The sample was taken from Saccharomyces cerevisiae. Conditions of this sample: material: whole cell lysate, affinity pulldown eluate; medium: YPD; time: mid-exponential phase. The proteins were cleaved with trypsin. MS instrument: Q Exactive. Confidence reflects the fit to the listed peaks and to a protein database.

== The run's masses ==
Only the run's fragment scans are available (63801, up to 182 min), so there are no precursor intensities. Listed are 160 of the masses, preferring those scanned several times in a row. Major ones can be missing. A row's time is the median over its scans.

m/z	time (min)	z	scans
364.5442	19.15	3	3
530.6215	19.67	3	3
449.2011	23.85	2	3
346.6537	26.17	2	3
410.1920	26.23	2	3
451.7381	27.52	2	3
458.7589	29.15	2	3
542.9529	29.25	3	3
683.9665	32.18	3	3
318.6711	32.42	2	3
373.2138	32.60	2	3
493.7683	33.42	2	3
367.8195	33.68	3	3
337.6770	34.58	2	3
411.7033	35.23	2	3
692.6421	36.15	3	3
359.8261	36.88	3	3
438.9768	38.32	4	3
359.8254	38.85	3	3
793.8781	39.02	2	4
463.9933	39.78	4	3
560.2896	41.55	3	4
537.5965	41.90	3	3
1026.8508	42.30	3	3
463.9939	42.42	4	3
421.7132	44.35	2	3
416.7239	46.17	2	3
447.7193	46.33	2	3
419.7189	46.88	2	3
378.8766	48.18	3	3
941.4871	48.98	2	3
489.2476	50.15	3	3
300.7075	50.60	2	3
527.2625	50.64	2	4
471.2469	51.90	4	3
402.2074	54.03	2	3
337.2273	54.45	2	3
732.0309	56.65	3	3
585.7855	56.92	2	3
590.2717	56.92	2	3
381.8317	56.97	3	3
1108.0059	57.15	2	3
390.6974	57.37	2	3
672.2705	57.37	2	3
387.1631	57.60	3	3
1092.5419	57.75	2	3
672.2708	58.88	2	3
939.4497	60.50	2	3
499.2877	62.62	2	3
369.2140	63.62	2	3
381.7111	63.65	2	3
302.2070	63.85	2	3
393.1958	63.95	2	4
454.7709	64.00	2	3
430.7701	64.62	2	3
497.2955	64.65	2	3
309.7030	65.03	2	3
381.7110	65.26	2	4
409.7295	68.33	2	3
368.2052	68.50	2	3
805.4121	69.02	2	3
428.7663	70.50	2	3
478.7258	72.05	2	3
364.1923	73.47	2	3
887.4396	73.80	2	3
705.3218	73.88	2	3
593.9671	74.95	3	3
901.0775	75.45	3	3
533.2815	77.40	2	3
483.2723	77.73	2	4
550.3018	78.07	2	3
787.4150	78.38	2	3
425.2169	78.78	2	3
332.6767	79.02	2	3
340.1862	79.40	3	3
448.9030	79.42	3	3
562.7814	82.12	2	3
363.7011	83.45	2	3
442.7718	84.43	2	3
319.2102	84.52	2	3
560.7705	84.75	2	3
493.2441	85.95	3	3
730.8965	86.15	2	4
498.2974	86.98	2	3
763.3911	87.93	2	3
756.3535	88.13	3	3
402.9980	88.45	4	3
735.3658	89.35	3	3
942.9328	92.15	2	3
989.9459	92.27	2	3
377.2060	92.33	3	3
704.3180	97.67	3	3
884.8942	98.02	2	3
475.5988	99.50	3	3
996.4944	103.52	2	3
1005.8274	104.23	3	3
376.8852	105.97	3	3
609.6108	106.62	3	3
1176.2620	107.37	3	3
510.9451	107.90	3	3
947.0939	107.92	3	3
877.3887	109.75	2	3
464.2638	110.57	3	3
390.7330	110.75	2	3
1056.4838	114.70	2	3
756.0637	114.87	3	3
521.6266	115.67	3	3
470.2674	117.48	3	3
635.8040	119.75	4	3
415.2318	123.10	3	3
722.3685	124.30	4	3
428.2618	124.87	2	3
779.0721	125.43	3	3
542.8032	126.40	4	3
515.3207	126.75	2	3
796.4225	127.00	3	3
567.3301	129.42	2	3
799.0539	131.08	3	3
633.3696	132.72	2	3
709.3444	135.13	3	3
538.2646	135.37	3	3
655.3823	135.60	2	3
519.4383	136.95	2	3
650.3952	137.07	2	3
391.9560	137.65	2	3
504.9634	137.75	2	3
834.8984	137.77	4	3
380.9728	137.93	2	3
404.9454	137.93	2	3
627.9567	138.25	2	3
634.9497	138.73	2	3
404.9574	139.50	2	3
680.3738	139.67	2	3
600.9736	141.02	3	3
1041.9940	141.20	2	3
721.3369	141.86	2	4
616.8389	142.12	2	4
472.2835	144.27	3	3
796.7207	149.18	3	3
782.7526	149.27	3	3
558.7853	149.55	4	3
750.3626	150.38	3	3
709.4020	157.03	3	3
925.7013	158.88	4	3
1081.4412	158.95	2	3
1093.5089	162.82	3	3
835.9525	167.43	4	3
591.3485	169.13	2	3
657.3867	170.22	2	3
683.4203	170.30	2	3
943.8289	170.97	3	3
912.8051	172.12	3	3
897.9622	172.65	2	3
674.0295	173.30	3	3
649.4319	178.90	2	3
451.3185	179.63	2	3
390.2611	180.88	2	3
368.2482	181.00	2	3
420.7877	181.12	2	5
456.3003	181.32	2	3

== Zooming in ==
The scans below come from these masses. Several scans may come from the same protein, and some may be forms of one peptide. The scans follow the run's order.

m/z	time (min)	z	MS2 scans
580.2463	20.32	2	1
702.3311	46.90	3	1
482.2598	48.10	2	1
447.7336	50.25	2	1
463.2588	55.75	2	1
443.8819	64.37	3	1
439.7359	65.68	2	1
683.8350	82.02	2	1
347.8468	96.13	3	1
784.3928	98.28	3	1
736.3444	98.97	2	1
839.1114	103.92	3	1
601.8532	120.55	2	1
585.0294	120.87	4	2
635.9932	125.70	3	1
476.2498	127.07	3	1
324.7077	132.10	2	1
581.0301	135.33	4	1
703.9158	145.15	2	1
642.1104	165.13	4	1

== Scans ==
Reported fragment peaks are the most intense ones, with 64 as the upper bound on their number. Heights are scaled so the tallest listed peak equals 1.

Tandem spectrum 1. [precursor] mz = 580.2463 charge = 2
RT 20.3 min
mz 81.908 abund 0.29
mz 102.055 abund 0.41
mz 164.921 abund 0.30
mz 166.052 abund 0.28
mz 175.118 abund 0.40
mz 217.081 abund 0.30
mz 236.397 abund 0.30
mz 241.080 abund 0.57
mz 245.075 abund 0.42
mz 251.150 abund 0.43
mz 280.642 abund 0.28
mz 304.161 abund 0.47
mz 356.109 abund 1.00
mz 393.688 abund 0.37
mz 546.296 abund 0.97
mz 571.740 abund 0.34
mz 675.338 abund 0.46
Proposed peptide: (pyro)-QEDEENKER
Chance of being right: 0.99
Lower-ranked matches: n/a
Ions assigned: 102.055 (immonium E) | 175.118 (y1) | 217.081 (int(ED-CO)) | 241.080 (b2) | 245.075 (int(ED)) | 304.161 (y2) | 356.109 (b3) | 393.688 (y6-H2O²⁺) | 546.296 (y4) | 571.740 (prec-NH3²⁺) | 675.338 (y5)

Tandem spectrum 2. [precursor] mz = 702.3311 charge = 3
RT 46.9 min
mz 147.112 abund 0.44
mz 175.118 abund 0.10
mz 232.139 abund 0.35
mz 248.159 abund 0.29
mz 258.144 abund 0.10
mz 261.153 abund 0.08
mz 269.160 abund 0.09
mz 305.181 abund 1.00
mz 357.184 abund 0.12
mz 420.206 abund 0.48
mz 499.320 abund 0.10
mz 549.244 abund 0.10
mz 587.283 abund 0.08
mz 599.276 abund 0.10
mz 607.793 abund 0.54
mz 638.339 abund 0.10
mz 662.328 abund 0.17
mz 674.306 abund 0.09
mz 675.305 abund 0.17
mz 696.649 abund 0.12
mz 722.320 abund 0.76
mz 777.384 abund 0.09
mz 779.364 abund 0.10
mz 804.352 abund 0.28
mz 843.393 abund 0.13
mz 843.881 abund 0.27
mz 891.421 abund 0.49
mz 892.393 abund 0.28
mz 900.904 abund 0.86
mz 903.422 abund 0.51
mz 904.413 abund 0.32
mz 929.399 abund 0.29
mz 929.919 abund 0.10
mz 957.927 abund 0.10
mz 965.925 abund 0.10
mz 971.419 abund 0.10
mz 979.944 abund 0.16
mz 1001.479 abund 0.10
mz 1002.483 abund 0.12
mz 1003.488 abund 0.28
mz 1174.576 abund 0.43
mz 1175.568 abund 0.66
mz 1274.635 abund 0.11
Proposed peptide: RAESQRLEEDNDLEDGTK
Chance of being right: 0.90
Lower-ranked matches: n/a
Ions assigned: 147.112 (y1) | 248.159 (y2) | 305.181 (y3) | 357.184 (b3) | 420.206 (y4) | 549.244 (y5) | 599.276 (b10-NH3²⁺) | 607.793 (b10²⁺) | 662.328 (y6) | 696.649 (prec-NH3³⁺) | 722.320 (b12²⁺) | 843.393 (b14²⁺) | 891.421 (y8) | 892.393 (b15-NH3²⁺) | 900.904 (b15²⁺) | 929.399 (b16²⁺) | 965.925 (y17-H2O²⁺) | 971.419 (b17-NH3²⁺) | 979.944 (b17²⁺)

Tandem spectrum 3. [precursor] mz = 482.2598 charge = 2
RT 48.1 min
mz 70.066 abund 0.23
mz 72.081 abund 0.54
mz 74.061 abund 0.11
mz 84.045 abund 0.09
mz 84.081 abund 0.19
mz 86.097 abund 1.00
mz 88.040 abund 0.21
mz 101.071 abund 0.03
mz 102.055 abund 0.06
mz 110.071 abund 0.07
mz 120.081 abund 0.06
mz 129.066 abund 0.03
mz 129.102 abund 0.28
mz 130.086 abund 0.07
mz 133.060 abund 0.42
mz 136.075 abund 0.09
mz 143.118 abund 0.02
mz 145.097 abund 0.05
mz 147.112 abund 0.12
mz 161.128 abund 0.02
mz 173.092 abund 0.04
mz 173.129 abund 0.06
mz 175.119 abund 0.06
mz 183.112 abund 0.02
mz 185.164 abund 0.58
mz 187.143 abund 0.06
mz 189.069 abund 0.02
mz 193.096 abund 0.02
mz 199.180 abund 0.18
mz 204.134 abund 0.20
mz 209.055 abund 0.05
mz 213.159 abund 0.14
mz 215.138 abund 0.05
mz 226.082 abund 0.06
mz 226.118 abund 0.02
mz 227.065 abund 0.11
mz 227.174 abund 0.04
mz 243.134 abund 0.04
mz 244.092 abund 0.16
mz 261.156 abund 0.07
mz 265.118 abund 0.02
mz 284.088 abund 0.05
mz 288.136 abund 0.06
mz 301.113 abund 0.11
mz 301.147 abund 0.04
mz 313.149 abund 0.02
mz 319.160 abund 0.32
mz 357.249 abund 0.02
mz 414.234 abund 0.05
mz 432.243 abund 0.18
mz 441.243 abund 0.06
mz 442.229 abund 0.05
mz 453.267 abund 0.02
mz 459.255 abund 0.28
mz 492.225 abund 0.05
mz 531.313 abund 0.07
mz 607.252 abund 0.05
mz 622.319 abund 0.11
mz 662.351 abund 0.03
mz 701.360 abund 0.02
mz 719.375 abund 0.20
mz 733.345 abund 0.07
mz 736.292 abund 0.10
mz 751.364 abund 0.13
Proposed peptide: VIEYPTNK
Chance of being right: 0.99
Lower-ranked matches: n/a
Ions assigned: 70.066 (immonium P) | 72.081 (immonium V) | 74.061 (immonium T) | 84.045 (immonium E-H2O) | 84.081 (immonium K-NH3) | 86.097 (immonium L/I) | 102.055 (immonium E) | 129.102 (y1-H2O) | 130.086 (y1-NH3) | 136.075 (immonium Y) | 147.112 (y1) | 185.164 (a2) | 213.159 (b2) | 215.138 (int(IE-CO)) | 243.134 (int(IE)) | 261.156 (y2) | 313.149 (int(PTN)) | 441.243 (y4-H2O) | 442.229 (y4-NH3) | 459.255 (y4) | 622.319 (y5) | 733.345 (y6-H2O) | 751.364 (y6)

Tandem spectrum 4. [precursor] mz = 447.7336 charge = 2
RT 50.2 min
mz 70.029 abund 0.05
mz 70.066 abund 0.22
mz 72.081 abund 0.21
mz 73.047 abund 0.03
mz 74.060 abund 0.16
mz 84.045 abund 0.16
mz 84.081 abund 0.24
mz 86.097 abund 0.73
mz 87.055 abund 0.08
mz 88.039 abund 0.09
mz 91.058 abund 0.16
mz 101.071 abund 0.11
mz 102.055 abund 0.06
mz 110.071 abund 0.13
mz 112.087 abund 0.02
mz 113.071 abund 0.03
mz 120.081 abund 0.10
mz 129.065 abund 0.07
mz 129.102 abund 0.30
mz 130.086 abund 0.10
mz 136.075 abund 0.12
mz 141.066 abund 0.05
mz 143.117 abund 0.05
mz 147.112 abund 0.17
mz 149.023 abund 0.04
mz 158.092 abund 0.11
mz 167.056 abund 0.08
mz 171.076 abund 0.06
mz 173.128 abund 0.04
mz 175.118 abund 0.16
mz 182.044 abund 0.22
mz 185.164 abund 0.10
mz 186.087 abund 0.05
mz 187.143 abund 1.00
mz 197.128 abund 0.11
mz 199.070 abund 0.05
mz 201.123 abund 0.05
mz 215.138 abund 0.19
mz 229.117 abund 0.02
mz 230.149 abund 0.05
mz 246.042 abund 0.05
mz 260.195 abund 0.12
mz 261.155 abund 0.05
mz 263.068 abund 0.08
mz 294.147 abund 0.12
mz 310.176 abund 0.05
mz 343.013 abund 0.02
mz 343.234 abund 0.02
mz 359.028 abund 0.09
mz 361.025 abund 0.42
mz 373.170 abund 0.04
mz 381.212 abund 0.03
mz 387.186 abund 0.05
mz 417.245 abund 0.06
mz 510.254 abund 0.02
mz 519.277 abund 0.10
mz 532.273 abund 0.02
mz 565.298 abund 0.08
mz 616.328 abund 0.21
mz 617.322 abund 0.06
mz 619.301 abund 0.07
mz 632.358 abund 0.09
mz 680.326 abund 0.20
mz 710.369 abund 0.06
Proposed peptide: TLDSALM(ox)K
Chance of being right: 0.50
Lower-ranked matches: TIDSALM(ox)K (0.50)
Ions assigned (first sequence): 74.060 (a1) | 84.081 (immonium K-NH3) | 86.097 (immonium L/I) | 88.039 (immonium D) | 129.102 (y1-H2O) | 130.086 (y1-NH3) | 147.112 (y1) | 187.143 (a2) | 197.128 (b2-H2O) | 215.138 (b2) | 230.149 (y2-CH4SO) | 294.147 (y2) | 343.234 (y3-CH4SO) | 387.186 (int(LDSA)) | 565.298 (y5) | 616.328 (y6-CH4SO) | 680.326 (y6)

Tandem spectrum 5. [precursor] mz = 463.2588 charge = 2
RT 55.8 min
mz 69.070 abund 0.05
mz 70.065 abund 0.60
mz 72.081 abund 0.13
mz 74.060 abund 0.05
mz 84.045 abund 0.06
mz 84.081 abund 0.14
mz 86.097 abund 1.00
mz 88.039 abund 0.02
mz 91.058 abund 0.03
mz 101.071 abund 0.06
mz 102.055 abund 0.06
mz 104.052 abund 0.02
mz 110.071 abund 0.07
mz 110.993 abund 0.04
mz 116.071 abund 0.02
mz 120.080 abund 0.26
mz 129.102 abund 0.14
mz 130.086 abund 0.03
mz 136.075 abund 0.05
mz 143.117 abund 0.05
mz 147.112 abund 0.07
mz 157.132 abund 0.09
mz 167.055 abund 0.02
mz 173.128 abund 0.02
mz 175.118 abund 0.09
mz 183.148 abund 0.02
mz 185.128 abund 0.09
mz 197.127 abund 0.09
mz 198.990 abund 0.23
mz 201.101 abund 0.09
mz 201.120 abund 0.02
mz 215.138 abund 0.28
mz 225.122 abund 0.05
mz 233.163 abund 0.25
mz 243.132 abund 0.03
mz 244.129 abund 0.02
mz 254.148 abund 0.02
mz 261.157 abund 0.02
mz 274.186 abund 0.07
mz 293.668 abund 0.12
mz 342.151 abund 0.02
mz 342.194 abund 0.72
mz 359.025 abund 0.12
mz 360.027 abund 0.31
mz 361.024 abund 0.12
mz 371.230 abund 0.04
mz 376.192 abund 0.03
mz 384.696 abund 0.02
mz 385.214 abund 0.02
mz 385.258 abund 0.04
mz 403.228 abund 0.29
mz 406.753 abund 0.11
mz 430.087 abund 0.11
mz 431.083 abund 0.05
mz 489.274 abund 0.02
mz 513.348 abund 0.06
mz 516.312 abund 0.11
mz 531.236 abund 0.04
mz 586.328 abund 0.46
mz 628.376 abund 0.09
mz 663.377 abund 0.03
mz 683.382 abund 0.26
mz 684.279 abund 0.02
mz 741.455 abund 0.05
Proposed peptide: ELPPINSR
Chance of being right: 0.95
Lower-ranked matches: n/a
Ions assigned: 70.065 (immonium P) | 84.045 (immonium E-H2O) | 86.097 (immonium L/I) | 102.055 (a1) | 175.118 (y1) | 215.138 (a2) | 225.122 (b2-H2O) | 243.132 (b2) | 293.668 (y5²⁺) | 342.194 (y6²⁺) | 376.192 (y3) | 489.274 (y4) | 586.328 (y5) | 683.382 (y6)

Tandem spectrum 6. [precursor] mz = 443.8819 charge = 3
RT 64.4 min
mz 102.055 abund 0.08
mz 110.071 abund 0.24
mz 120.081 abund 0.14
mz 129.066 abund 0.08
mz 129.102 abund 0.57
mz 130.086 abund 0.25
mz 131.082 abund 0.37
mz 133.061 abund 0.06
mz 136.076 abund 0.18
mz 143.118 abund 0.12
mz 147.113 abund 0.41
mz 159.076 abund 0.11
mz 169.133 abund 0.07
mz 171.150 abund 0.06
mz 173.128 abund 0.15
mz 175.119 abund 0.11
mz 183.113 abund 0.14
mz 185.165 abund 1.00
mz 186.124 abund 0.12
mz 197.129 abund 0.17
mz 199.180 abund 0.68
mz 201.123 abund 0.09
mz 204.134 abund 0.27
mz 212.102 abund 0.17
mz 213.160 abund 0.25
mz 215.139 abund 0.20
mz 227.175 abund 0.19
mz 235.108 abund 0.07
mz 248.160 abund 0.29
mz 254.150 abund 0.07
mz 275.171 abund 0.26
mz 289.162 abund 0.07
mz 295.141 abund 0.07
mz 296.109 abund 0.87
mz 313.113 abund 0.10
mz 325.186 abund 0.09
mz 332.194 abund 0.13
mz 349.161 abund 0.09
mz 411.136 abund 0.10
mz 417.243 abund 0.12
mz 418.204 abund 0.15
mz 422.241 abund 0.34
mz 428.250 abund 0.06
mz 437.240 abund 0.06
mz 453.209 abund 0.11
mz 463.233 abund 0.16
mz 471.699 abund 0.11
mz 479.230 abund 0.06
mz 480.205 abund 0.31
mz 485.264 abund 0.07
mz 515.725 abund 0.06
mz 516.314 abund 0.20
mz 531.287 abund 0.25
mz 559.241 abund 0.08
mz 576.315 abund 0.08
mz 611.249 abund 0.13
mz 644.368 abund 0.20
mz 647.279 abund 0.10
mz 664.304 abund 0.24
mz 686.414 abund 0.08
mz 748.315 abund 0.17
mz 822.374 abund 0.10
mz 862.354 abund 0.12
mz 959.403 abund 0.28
Proposed peptide: VLSAPNHTVDC(mmts)K
Chance of being right: 0.99
Lower-ranked matches: n/a
Ions assigned: 110.071 (immonium H) | 129.102 (y1-H2O) | 130.086 (y1-NH3) | 147.113 (y1) | 185.165 (a2) | 213.160 (b2) | 296.109 (y2) | 349.161 (int(PNH)) | 411.136 (y3) | 453.209 (int(HTVD)) | 480.205 (y8²⁺) | 515.725 (y9²⁺) | 559.241 (y10²⁺) | 611.249 (y5) | 664.304 (int(PNHTVD)) | 748.315 (y6) | 862.354 (y7) | 959.403 (y8)

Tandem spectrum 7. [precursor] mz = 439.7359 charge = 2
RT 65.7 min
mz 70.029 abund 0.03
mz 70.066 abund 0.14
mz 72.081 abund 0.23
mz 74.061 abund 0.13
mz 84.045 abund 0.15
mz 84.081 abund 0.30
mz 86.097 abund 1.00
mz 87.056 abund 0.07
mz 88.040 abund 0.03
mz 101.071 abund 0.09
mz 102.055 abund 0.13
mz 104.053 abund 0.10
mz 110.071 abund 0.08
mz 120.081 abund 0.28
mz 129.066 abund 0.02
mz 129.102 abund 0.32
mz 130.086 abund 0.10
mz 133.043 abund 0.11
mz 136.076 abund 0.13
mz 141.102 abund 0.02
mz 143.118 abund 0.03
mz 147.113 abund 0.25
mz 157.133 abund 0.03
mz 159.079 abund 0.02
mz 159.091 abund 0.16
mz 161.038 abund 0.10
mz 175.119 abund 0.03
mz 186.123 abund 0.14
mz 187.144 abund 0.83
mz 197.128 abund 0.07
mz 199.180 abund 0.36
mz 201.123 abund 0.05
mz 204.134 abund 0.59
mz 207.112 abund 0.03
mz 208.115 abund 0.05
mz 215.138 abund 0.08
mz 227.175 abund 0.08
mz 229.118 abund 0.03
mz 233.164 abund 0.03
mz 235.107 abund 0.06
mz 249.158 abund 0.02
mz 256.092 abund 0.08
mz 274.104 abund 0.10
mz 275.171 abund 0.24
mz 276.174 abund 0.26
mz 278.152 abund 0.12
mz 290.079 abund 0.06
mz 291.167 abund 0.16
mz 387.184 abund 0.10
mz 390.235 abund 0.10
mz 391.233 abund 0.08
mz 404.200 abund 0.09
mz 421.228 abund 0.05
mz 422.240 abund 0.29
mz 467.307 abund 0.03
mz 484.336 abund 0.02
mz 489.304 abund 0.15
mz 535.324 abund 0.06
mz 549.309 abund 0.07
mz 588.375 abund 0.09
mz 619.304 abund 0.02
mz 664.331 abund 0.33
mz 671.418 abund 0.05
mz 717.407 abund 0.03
Proposed peptide: TLDSALMK
Chance of being right: 0.50
Lower-ranked matches: TIDSALMK (0.50)
Ions assigned (first sequence): 74.061 (a1) | 84.081 (immonium K-NH3) | 86.097 (immonium L/I) | 88.040 (immonium D) | 104.053 (immonium M) | 129.102 (y1-H2O) | 130.086 (y1-NH3) | 147.113 (y1) | 187.144 (a2) | 197.128 (b2-H2O) | 215.138 (b2) | 256.092 (int(DSA-H2O)) | 274.104 (int(DSA)) | 278.152 (y2) | 387.184 (int(LDSA)) | 391.233 (y3) | 549.309 (y5) | 664.331 (y6)

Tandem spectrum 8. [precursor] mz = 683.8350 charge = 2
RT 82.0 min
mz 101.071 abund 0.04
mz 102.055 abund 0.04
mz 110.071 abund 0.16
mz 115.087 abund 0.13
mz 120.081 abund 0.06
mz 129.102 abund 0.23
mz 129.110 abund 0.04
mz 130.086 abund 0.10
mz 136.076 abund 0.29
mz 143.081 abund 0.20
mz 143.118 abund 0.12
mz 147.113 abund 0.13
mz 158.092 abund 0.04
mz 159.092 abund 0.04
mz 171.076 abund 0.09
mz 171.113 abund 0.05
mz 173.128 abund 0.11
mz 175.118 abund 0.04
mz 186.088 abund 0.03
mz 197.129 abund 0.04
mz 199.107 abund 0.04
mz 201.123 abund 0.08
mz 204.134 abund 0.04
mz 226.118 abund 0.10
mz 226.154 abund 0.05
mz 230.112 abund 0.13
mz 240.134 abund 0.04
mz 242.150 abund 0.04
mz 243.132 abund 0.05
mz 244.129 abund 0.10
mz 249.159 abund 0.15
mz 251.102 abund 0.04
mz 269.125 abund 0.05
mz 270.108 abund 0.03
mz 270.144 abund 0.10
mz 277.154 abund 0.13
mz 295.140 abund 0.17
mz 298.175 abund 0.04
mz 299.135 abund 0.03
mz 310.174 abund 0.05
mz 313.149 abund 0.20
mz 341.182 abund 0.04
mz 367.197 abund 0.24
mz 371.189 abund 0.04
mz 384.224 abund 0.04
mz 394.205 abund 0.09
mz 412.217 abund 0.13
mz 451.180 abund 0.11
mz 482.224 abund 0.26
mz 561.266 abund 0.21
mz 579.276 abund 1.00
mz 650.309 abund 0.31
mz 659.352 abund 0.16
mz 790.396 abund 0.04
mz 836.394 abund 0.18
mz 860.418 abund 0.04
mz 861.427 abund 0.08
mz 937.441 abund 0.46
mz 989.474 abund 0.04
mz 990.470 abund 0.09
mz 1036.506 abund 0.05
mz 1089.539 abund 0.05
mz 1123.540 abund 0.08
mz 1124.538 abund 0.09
Proposed peptide: AATSVTWAPN(deam)GYK
Chance of being right: 0.99
Lower-ranked matches: n/a
Ions assigned: 115.087 (a2) | 129.102 (y1-H2O) | 130.086 (y1-NH3) | 136.076 (immonium Y) | 143.081 (b2) | 147.113 (y1) | 159.092 (immonium W) | 173.128 (int(VT-CO)) | 201.123 (int(VT)) | 226.118 (b3-H2O) | 244.129 (b3) | 270.108 (int(PN(deam)G)) | 310.174 (y2) | 313.149 (b4-H2O) | 367.197 (y3) | 412.217 (b5-H2O) | 482.224 (y4) | 579.276 (y5) | 650.309 (y6) | 836.394 (y7) | 937.441 (y8) | 1036.506 (y9) | 1123.540 (y10) | 1124.538 (y10 iso1)

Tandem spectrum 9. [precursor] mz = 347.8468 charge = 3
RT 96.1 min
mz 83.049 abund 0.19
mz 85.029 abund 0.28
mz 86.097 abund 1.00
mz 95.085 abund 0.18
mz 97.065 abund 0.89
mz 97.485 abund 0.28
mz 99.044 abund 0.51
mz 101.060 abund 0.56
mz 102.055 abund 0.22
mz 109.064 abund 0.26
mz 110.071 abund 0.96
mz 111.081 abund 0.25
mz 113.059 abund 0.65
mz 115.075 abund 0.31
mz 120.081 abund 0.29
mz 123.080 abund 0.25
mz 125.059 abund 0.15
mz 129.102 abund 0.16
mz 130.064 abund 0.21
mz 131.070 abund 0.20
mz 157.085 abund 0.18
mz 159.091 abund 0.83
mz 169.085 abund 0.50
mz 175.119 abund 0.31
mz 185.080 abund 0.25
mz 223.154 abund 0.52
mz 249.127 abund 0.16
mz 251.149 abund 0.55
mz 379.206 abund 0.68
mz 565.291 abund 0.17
Proposed peptide: HLPEWGFR
Chance of being right: 0.95
Lower-ranked matches: n/a
Ions assigned: 86.097 (immonium L/I) | 102.055 (immonium E) | 110.071 (immonium H) | 120.081 (immonium F) | 159.091 (immonium W) | 175.119 (y1) | 223.154 (a2) | 251.149 (b2) | 379.206 (y3) | 565.291 (y4)

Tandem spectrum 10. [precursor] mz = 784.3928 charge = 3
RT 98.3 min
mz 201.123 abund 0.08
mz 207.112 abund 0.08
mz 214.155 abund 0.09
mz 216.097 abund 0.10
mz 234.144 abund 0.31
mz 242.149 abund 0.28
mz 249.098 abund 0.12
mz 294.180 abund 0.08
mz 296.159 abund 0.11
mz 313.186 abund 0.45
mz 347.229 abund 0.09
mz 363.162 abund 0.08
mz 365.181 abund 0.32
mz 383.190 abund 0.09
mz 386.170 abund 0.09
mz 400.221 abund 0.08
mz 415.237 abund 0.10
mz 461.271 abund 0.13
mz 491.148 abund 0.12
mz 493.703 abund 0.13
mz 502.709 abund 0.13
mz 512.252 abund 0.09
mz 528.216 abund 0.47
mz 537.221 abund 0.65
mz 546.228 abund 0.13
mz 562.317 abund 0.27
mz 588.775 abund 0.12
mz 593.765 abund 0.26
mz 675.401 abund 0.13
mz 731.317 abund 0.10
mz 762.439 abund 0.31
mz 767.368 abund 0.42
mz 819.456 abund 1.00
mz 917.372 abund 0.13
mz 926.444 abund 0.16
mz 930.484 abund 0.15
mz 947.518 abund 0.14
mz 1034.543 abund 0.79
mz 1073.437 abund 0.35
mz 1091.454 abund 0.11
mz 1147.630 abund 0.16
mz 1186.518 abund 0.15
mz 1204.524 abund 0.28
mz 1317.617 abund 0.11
Proposed peptide: (pyro)-QHTGQSHSASSLLSQGSLTNLSK
Chance of being right: 0.99
Lower-ranked matches: n/a
Ions assigned: 201.123 (int(SL)) | 216.097 (int(QS)) | 234.144 (y2) | 249.098 (b2) | 347.229 (y3) | 461.271 (y4) | 493.703 (b10-H2O²⁺) | 502.709 (b10²⁺) | 537.221 (b11-H2O²⁺) | 546.228 (b11²⁺) | 562.317 (y5) | 593.765 (b12-H2O²⁺) | 675.401 (y6) | 762.439 (y7) | 819.456 (y8) | 917.372 (b9) | 930.484 (y9-NH3) | 947.518 (y9) | 1034.543 (y10) | 1073.437 (b11-H2O) | 1091.454 (b11) | 1147.630 (y11) | 1186.518 (b12-H2O) | 1204.524 (b12) | 1317.617 (b13)

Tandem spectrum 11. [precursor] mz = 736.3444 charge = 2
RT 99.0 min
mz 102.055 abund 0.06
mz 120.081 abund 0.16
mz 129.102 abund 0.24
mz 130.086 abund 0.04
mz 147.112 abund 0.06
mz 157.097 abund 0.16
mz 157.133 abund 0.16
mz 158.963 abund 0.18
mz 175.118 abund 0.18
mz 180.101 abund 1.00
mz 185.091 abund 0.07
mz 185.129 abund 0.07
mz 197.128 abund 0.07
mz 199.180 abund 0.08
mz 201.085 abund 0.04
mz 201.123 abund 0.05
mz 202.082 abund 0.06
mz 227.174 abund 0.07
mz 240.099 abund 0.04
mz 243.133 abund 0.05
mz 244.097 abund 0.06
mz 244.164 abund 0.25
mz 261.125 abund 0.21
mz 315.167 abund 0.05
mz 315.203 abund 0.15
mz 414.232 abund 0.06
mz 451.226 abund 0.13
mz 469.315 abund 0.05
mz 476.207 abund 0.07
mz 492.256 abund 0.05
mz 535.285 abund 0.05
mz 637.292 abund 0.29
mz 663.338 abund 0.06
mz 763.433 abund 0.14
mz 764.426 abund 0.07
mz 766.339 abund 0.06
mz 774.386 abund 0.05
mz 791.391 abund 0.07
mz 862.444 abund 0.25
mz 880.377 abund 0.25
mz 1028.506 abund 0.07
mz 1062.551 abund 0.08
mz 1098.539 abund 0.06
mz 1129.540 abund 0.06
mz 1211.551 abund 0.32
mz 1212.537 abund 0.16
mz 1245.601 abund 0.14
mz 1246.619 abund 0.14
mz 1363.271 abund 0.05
Proposed peptide: LM(ox)C(mmts)SLAQQGYAPK
Chance of being right: 0.99
Lower-ranked matches: n/a
Ions assigned: 129.102 (y1-H2O) | 130.086 (y1-NH3) | 147.112 (y1) | 197.128 (b2-CH4SO) | 244.164 (y2) | 261.125 (b2) | 315.203 (y3) | 535.285 (y5) | 663.338 (y6) | 862.444 (y8) | 1062.551 (y10) | 1211.551 (y11)

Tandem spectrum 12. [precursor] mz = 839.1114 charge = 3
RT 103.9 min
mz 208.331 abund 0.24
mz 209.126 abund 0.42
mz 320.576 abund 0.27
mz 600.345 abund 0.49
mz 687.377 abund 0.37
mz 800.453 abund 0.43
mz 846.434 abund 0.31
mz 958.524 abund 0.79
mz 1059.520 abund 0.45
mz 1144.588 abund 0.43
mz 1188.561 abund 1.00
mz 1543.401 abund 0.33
Proposed peptide: KSSISSQGAPSVLQADGTISPNLTR via the M+1 peak
Chance of being right: 0.90
Lower-ranked matches: n/a
Ions assigned: 600.345 (y5) | 687.377 (y6) | 800.453 (y7) | 846.434 (b9) | 958.524 (y9) | 1144.588 (y11)

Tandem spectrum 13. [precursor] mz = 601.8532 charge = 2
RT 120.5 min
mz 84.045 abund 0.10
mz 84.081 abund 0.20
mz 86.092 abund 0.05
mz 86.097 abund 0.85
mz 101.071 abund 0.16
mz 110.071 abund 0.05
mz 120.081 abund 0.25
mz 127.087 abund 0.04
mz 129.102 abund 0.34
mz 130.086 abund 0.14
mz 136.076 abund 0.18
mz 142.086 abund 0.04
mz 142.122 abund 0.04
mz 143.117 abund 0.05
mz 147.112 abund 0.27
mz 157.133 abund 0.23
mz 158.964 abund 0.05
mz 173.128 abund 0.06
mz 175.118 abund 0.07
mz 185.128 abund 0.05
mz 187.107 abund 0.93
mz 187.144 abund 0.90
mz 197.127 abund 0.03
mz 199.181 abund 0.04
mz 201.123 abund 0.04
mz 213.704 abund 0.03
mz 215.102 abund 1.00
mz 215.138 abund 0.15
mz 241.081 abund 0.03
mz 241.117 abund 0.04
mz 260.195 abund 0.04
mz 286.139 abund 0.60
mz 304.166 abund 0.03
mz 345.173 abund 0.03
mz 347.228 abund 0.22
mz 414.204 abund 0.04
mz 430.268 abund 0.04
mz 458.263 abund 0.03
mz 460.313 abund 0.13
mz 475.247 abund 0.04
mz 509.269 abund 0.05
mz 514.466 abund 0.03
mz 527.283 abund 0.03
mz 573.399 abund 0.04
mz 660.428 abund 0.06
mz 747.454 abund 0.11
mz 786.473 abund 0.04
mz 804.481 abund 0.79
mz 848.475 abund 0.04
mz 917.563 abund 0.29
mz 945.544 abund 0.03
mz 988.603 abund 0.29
Proposed peptide: DVALGSSIISIK
Chance of being right: 0.99
Lower-ranked matches: n/a
Ions assigned: 84.081 (immonium K-NH3) | 86.097 (immonium L/I) | 129.102 (y1-H2O) | 130.086 (y1-NH3) | 147.112 (y1) | 157.133 (int(AL-CO)) | 173.128 (int(SI-CO)) | 185.128 (int(AL)) | 187.107 (a2) | 201.123 (int(SI)) | 215.102 (b2) | 260.195 (y2) | 286.139 (b3) | 347.228 (y3) | 460.313 (y4) | 573.399 (y5) | 660.428 (y6) | 747.454 (y7) | 786.473 (y8-H2O) | 804.481 (y8) | 917.563 (y9) | 988.603 (y10)

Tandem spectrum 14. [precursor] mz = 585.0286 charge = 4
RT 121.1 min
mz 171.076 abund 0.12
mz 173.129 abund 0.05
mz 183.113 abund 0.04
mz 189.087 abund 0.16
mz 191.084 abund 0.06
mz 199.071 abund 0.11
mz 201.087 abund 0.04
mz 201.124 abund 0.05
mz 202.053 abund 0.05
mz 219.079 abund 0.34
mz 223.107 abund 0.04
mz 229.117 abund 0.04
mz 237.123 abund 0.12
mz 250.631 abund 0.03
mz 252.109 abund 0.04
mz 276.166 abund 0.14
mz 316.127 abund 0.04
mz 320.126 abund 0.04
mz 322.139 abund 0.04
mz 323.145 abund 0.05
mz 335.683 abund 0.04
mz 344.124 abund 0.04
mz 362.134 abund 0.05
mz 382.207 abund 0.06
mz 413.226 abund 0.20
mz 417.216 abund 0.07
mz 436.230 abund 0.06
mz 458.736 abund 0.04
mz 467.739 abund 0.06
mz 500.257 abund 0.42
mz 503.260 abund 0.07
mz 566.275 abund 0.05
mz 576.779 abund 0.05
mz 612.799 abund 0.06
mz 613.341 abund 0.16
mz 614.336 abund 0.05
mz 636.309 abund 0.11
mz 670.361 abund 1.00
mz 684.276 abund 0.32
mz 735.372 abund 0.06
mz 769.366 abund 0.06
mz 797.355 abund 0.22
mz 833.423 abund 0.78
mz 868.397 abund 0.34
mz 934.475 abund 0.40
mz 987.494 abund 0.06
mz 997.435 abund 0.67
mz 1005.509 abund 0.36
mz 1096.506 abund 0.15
Proposed peptide: ESYANHLAEVAM(ox)ATYGLSHTR
Chance of being right: 0.90
Lower-ranked matches: n/a
Ions assigned: 173.129 (int(LS-CO)) | 183.113 (int(LS-H2O)) | 189.087 (a2) | 191.084 (int(AM(ox)-CO)) | 199.071 (b2-H2O) | 201.087 (int(AE)) | 201.124 (int(LS)) | 219.079 (int(AM(ox))) | 229.117 (int(EV)) | 250.631 (y4²⁺) | 252.109 (int(NH)) | 276.166 (y2) | 320.126 (int(M(ox)AT)) | 322.139 (int(SYA)) | 323.145 (int(ANH)) | 335.683 (y6²⁺) | 362.134 (b3-H2O) | 413.226 (y3) | 417.216 (y7²⁺) | 436.230 (int(ANHL)) | 458.736 (y8-H2O²⁺) | 467.739 (y8²⁺) | 500.257 (y4) | 503.260 (y9²⁺) | 576.779 (y10²⁺) | 613.341 (y5) | 670.361 (y6) | 684.276 (b6-H2O) | 797.355 (b7-H2O) | 833.423 (y7) | 868.397 (b8-H2O) | 934.475 (y8) | 987.494 (y9-H2O) | 997.435 (b9-H2O) | 1005.509 (y9) | 1096.506 (b10-H2O)

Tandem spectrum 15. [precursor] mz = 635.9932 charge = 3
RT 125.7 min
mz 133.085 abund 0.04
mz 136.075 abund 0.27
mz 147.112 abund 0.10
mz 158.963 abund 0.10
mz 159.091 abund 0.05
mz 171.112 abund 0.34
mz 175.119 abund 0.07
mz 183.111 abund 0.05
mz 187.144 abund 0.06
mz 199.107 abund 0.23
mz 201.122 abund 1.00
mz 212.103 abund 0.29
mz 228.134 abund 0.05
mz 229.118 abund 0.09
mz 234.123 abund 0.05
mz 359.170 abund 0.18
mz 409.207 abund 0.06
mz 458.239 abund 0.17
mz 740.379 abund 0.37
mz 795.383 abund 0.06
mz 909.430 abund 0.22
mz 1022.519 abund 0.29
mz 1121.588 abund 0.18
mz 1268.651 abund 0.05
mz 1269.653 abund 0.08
Proposed peptide: DLPTPNFVINEEKFDK
Chance of being right: 0.99
Lower-ranked matches: n/a
Ions assigned: 147.112 (y1) | 171.112 (int(PT-CO)) | 199.107 (int(PT)) | 201.122 (a2) | 212.103 (int(PN)) | 228.134 (int(IN)) | 229.118 (b2) | 359.170 (int(PNF)) | 409.207 (y3) | 458.239 (int(PNFV)) | 740.379 (y12²⁺) | 795.383 (y6) | 909.430 (y7) | 1022.519 (y8) | 1121.588 (y9) | 1268.651 (y10) | 1269.653 (y10 iso1)

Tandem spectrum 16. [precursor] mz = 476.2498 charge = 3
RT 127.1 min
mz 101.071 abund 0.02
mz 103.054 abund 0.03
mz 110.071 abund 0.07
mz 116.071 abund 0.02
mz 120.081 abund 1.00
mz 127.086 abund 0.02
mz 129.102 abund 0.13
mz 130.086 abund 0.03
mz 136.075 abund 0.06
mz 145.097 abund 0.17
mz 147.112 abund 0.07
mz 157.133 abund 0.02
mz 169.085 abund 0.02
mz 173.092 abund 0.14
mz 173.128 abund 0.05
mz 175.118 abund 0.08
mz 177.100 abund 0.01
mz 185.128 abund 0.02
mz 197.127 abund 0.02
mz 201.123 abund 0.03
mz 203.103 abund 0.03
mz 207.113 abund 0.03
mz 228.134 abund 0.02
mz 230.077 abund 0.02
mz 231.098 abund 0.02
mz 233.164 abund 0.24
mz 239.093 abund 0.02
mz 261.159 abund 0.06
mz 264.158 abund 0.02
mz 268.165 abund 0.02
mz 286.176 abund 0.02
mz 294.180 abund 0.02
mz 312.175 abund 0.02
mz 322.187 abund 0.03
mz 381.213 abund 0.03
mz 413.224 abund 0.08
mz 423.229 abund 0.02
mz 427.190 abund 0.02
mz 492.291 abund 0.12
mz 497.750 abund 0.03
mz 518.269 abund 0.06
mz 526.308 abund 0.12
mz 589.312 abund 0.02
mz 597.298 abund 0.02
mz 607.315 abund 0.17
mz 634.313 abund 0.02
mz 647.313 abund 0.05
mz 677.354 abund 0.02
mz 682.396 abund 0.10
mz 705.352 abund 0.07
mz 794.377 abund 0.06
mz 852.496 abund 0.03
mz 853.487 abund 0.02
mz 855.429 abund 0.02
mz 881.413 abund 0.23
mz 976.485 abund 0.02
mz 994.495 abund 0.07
Proposed peptide: FLTALSFEHSFK
Chance of being right: 0.99
Lower-ranked matches: n/a
Ions assigned: 110.071 (immonium H) | 120.081 (immonium F) | 129.102 (y1-H2O) | 130.086 (y1-NH3) | 145.097 (int(TA-CO)) | 147.112 (y1) | 157.133 (int(AL-CO)) | 173.092 (int(TA)) | 173.128 (int(LS-CO)) | 185.128 (int(AL)) | 201.123 (int(LS)) | 233.164 (a2) | 261.159 (b2) | 268.165 (int(LTA-H2O)) | 286.176 (int(LTA)) | 294.180 (y2) | 381.213 (y3) | 497.750 (y8²⁺) | 518.269 (y4) | 647.313 (y5) | 794.377 (y6) | 881.413 (y7) | 976.485 (y8-H2O) | 994.495 (y8)

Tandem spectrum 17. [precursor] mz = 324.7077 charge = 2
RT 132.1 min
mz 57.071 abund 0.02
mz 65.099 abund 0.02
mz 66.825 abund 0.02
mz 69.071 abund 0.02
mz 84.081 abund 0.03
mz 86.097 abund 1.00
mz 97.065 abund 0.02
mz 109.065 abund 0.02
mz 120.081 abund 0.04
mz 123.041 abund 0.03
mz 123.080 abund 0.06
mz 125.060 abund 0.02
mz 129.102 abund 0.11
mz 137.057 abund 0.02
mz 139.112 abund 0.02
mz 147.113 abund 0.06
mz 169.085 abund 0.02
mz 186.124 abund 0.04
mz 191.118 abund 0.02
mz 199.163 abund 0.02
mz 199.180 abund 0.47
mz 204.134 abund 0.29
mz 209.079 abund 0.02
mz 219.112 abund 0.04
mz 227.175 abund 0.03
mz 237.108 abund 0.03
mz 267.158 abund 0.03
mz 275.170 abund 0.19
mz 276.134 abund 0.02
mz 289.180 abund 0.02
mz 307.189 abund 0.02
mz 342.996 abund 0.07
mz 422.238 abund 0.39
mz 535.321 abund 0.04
Proposed peptide: no peptide assigned

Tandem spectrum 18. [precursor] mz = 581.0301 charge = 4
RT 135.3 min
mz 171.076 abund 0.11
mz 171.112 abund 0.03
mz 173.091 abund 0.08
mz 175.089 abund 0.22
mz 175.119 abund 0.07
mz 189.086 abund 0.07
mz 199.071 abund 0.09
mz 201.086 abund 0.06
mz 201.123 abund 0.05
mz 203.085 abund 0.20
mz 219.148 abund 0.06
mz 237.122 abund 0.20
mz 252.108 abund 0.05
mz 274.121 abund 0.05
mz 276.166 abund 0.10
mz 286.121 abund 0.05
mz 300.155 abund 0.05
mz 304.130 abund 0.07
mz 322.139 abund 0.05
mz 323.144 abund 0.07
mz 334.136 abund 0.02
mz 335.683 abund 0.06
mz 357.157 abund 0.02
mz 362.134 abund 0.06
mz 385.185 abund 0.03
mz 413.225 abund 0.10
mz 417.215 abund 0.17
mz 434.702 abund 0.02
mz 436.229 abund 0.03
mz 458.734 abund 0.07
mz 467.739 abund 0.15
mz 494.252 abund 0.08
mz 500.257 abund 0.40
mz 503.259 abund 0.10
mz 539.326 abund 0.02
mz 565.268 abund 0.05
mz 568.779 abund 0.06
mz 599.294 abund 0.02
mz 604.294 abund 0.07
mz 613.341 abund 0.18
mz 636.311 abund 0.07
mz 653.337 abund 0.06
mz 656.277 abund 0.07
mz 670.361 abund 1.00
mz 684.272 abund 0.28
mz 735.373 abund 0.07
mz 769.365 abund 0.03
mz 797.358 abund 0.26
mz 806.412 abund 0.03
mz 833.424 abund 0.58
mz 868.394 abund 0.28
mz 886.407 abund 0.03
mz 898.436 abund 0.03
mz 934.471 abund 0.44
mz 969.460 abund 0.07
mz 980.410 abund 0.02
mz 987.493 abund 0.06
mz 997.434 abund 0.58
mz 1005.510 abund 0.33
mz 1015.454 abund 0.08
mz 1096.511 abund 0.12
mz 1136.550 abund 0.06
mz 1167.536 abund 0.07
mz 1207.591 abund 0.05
Compared with scan 14, the neutral mass is about 15.99 Da lighter. Shared peaks include that scan's y6, y6²⁺, y7, y7²⁺, y8, y8²⁺, y9 and y9²⁺. Moved by the same mass, divided by the ion's charge: scan 14's y10²⁺ to 568.779.
Proposed peptide: ESYANHLAEVAMATYGLSHTR
Chance of being right: 0.90
Lower-ranked matches: n/a
Ions assigned: 171.112 (int(VA)) | 173.091 (int(AT)) | 175.089 (int(AM-CO)) | 175.119 (y1) | 189.086 (a2) | 199.071 (b2-H2O) | 201.086 (int(AE)) | 201.123 (int(LS)) | 203.085 (int(AM)) | 252.108 (int(NH)) | 274.121 (int(AMA)) | 276.166 (y2) | 286.121 (int(MAT-H2O)) | 300.155 (int(AEV)) | 304.130 (int(MAT)) | 322.139 (int(SYA)) | 323.144 (int(ANH)) | 335.683 (y6²⁺) | 362.134 (b3-H2O) | 413.225 (y3) | 417.215 (y7²⁺) | 434.702 (b8-H2O²⁺) | 436.229 (int(ANHL)) | 458.734 (y8-H2O²⁺) | 467.739 (y8²⁺) | 494.252 (y9-H2O²⁺) | 500.257 (y4) | 503.259 (y9²⁺) | 568.779 (y10²⁺) | 604.294 (y11²⁺) | 613.341 (y5) | 653.337 (y6-NH3) | 670.361 (y6) | 684.272 (b6-H2O) | 797.358 (b7-H2O) | 833.424 (y7) | 868.394 (b8-H2O) | 886.407 (b8) | 934.471 (y8) | 987.493 (y9-H2O) | 997.434 (b9-H2O) | 1005.510 (y9) | 1015.454 (b9) | 1136.550 (y10) | 1167.536 (b11-H2O) | 1207.591 (y11)

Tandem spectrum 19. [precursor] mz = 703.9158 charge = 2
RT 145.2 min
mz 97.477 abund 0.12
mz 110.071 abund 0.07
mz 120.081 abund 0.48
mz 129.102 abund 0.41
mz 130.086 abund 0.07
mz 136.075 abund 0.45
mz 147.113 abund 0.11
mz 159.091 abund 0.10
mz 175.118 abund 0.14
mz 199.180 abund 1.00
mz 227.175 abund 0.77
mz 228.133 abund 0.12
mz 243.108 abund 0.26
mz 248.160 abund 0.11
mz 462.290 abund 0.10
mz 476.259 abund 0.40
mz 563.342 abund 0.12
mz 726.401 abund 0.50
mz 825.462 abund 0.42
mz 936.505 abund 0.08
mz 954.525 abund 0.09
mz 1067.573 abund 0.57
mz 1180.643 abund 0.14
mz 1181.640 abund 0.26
Proposed peptide: LLINQVYTTLTK
Chance of being right: 0.99
Lower-ranked matches: n/a
Ions assigned: 129.102 (y1-H2O) | 130.086 (y1-NH3) | 136.075 (immonium Y) | 147.113 (y1) | 199.180 (a2) | 227.175 (b2) | 228.133 (int(IN)) | 243.108 (int(NQ)) | 248.160 (y2) | 462.290 (y4) | 563.342 (y5) | 726.401 (y6) | 825.462 (y7) | 936.505 (y8-NH3) | 1067.573 (y9) | 1180.643 (y10)

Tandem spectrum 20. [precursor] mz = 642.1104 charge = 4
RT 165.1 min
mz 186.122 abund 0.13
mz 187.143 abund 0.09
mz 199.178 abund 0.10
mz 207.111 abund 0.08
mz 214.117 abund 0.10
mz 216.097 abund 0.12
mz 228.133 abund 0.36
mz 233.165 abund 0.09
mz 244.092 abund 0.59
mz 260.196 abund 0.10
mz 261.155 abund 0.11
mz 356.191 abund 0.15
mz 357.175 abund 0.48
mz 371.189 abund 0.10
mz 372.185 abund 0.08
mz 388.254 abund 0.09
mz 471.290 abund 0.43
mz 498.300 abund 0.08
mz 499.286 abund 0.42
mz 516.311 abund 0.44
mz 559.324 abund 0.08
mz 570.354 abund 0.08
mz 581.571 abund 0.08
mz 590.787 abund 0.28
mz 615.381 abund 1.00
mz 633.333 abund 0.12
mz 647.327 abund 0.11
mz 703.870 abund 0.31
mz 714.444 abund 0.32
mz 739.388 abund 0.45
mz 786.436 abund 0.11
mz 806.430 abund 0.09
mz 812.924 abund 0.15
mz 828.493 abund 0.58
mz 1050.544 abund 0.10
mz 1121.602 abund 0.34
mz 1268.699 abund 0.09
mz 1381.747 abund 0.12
Proposed peptide: NELSKPHPNYILAFLNVVQQLK
Chance of being right: 0.99
Lower-ranked matches: n/a
Ions assigned: 186.122 (int(NV-CO)) | 214.117 (int(NV)) | 216.097 (a2) | 228.133 (int(LN)) | 244.092 (b2) | 260.196 (y2) | 356.191 (int(VQQ)) | 357.175 (b3) | 388.254 (y3) | 471.290 (y8²⁺) | 498.300 (y4-H2O) | 499.286 (y4-NH3) | 516.311 (y4) | 590.787 (b10²⁺) | 615.381 (y5) | 647.327 (b11²⁺) | 703.870 (b12²⁺) | 714.444 (y6) | 739.388 (b13²⁺) | 812.924 (b14²⁺) | 828.493 (y7)

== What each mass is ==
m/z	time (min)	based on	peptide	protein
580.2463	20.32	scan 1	(pyro)-QEDEENKER	BAP3
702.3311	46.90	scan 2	RAESQRLEEDNDLEDGTK	BAP3
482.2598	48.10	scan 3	VIEYPTNK	SEC6
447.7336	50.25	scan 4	TLDSALM(ox)K (I or L uncertain)	FRE1 (or a close relative)
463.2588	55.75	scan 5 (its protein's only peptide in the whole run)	ELPPINSR	TY1B-PL (or a close relative) (rests on one peptide)
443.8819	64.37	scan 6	VLSAPNHTVDC(mmts)K	FRE1
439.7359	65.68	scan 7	TLDSALMK (I or L uncertain)	FRE1 (or a close relative)
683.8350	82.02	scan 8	AATSVTWAPN(deam)GYK	ARC40
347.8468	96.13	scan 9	HLPEWGFR	PMT3
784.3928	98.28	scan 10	(pyro)-QHTGQSHSASSLLSQGSLTNLSK	BNI1
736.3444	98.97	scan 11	LM(ox)C(mmts)SLAQQGYAPK	BAP3
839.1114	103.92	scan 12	KSSISSQGAPSVLQADGTISPNLTR via the M+1 peak	ECM3
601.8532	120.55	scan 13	DVALGSSIISIK	PMT3
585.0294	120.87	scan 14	ESYANHLAEVAM(ox)ATYGLSHTR	PDR5
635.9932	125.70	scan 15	DLPTPNFVINEEKFDK	DSD1
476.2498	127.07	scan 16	FLTALSFEHSFK	SEC6
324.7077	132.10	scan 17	not assigned	-
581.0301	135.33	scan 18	ESYANHLAEVAMATYGLSHTR	PDR5
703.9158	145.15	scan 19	LLINQVYTTLTK	DBP6
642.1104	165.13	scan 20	NELSKPHPNYILAFLNVVQQLK	YBR242W

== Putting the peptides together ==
- Scans 1, 2 and 11: 3 peptides of Valine amino-acid permease (BAP3, P41815). These scans cover residues 61-78, 400-412 and 581-589 of its 604 residues.
- Scans 3 and 16: 2 peptides of Exocyst complex component SEC6 (SEC6, P32844). These scans cover residues 266-273 and 664-675 of its 805 residues.
- Scans 4, 6 and 7: 2 peptides of Ferric/cupric reductase transmembrane component 1 (FRE1, P32791). These scans cover residues 71-78 and 498-509 of its 686 residues. 1 of the peptides could also come from a close relative.
- Scans 9 and 13: 2 peptides of Dolichyl-phosphate-mannose--protein mannosyltransferase 3 (PMT3, P47190). These scans cover residues 334-345 and 492-499 of its 753 residues.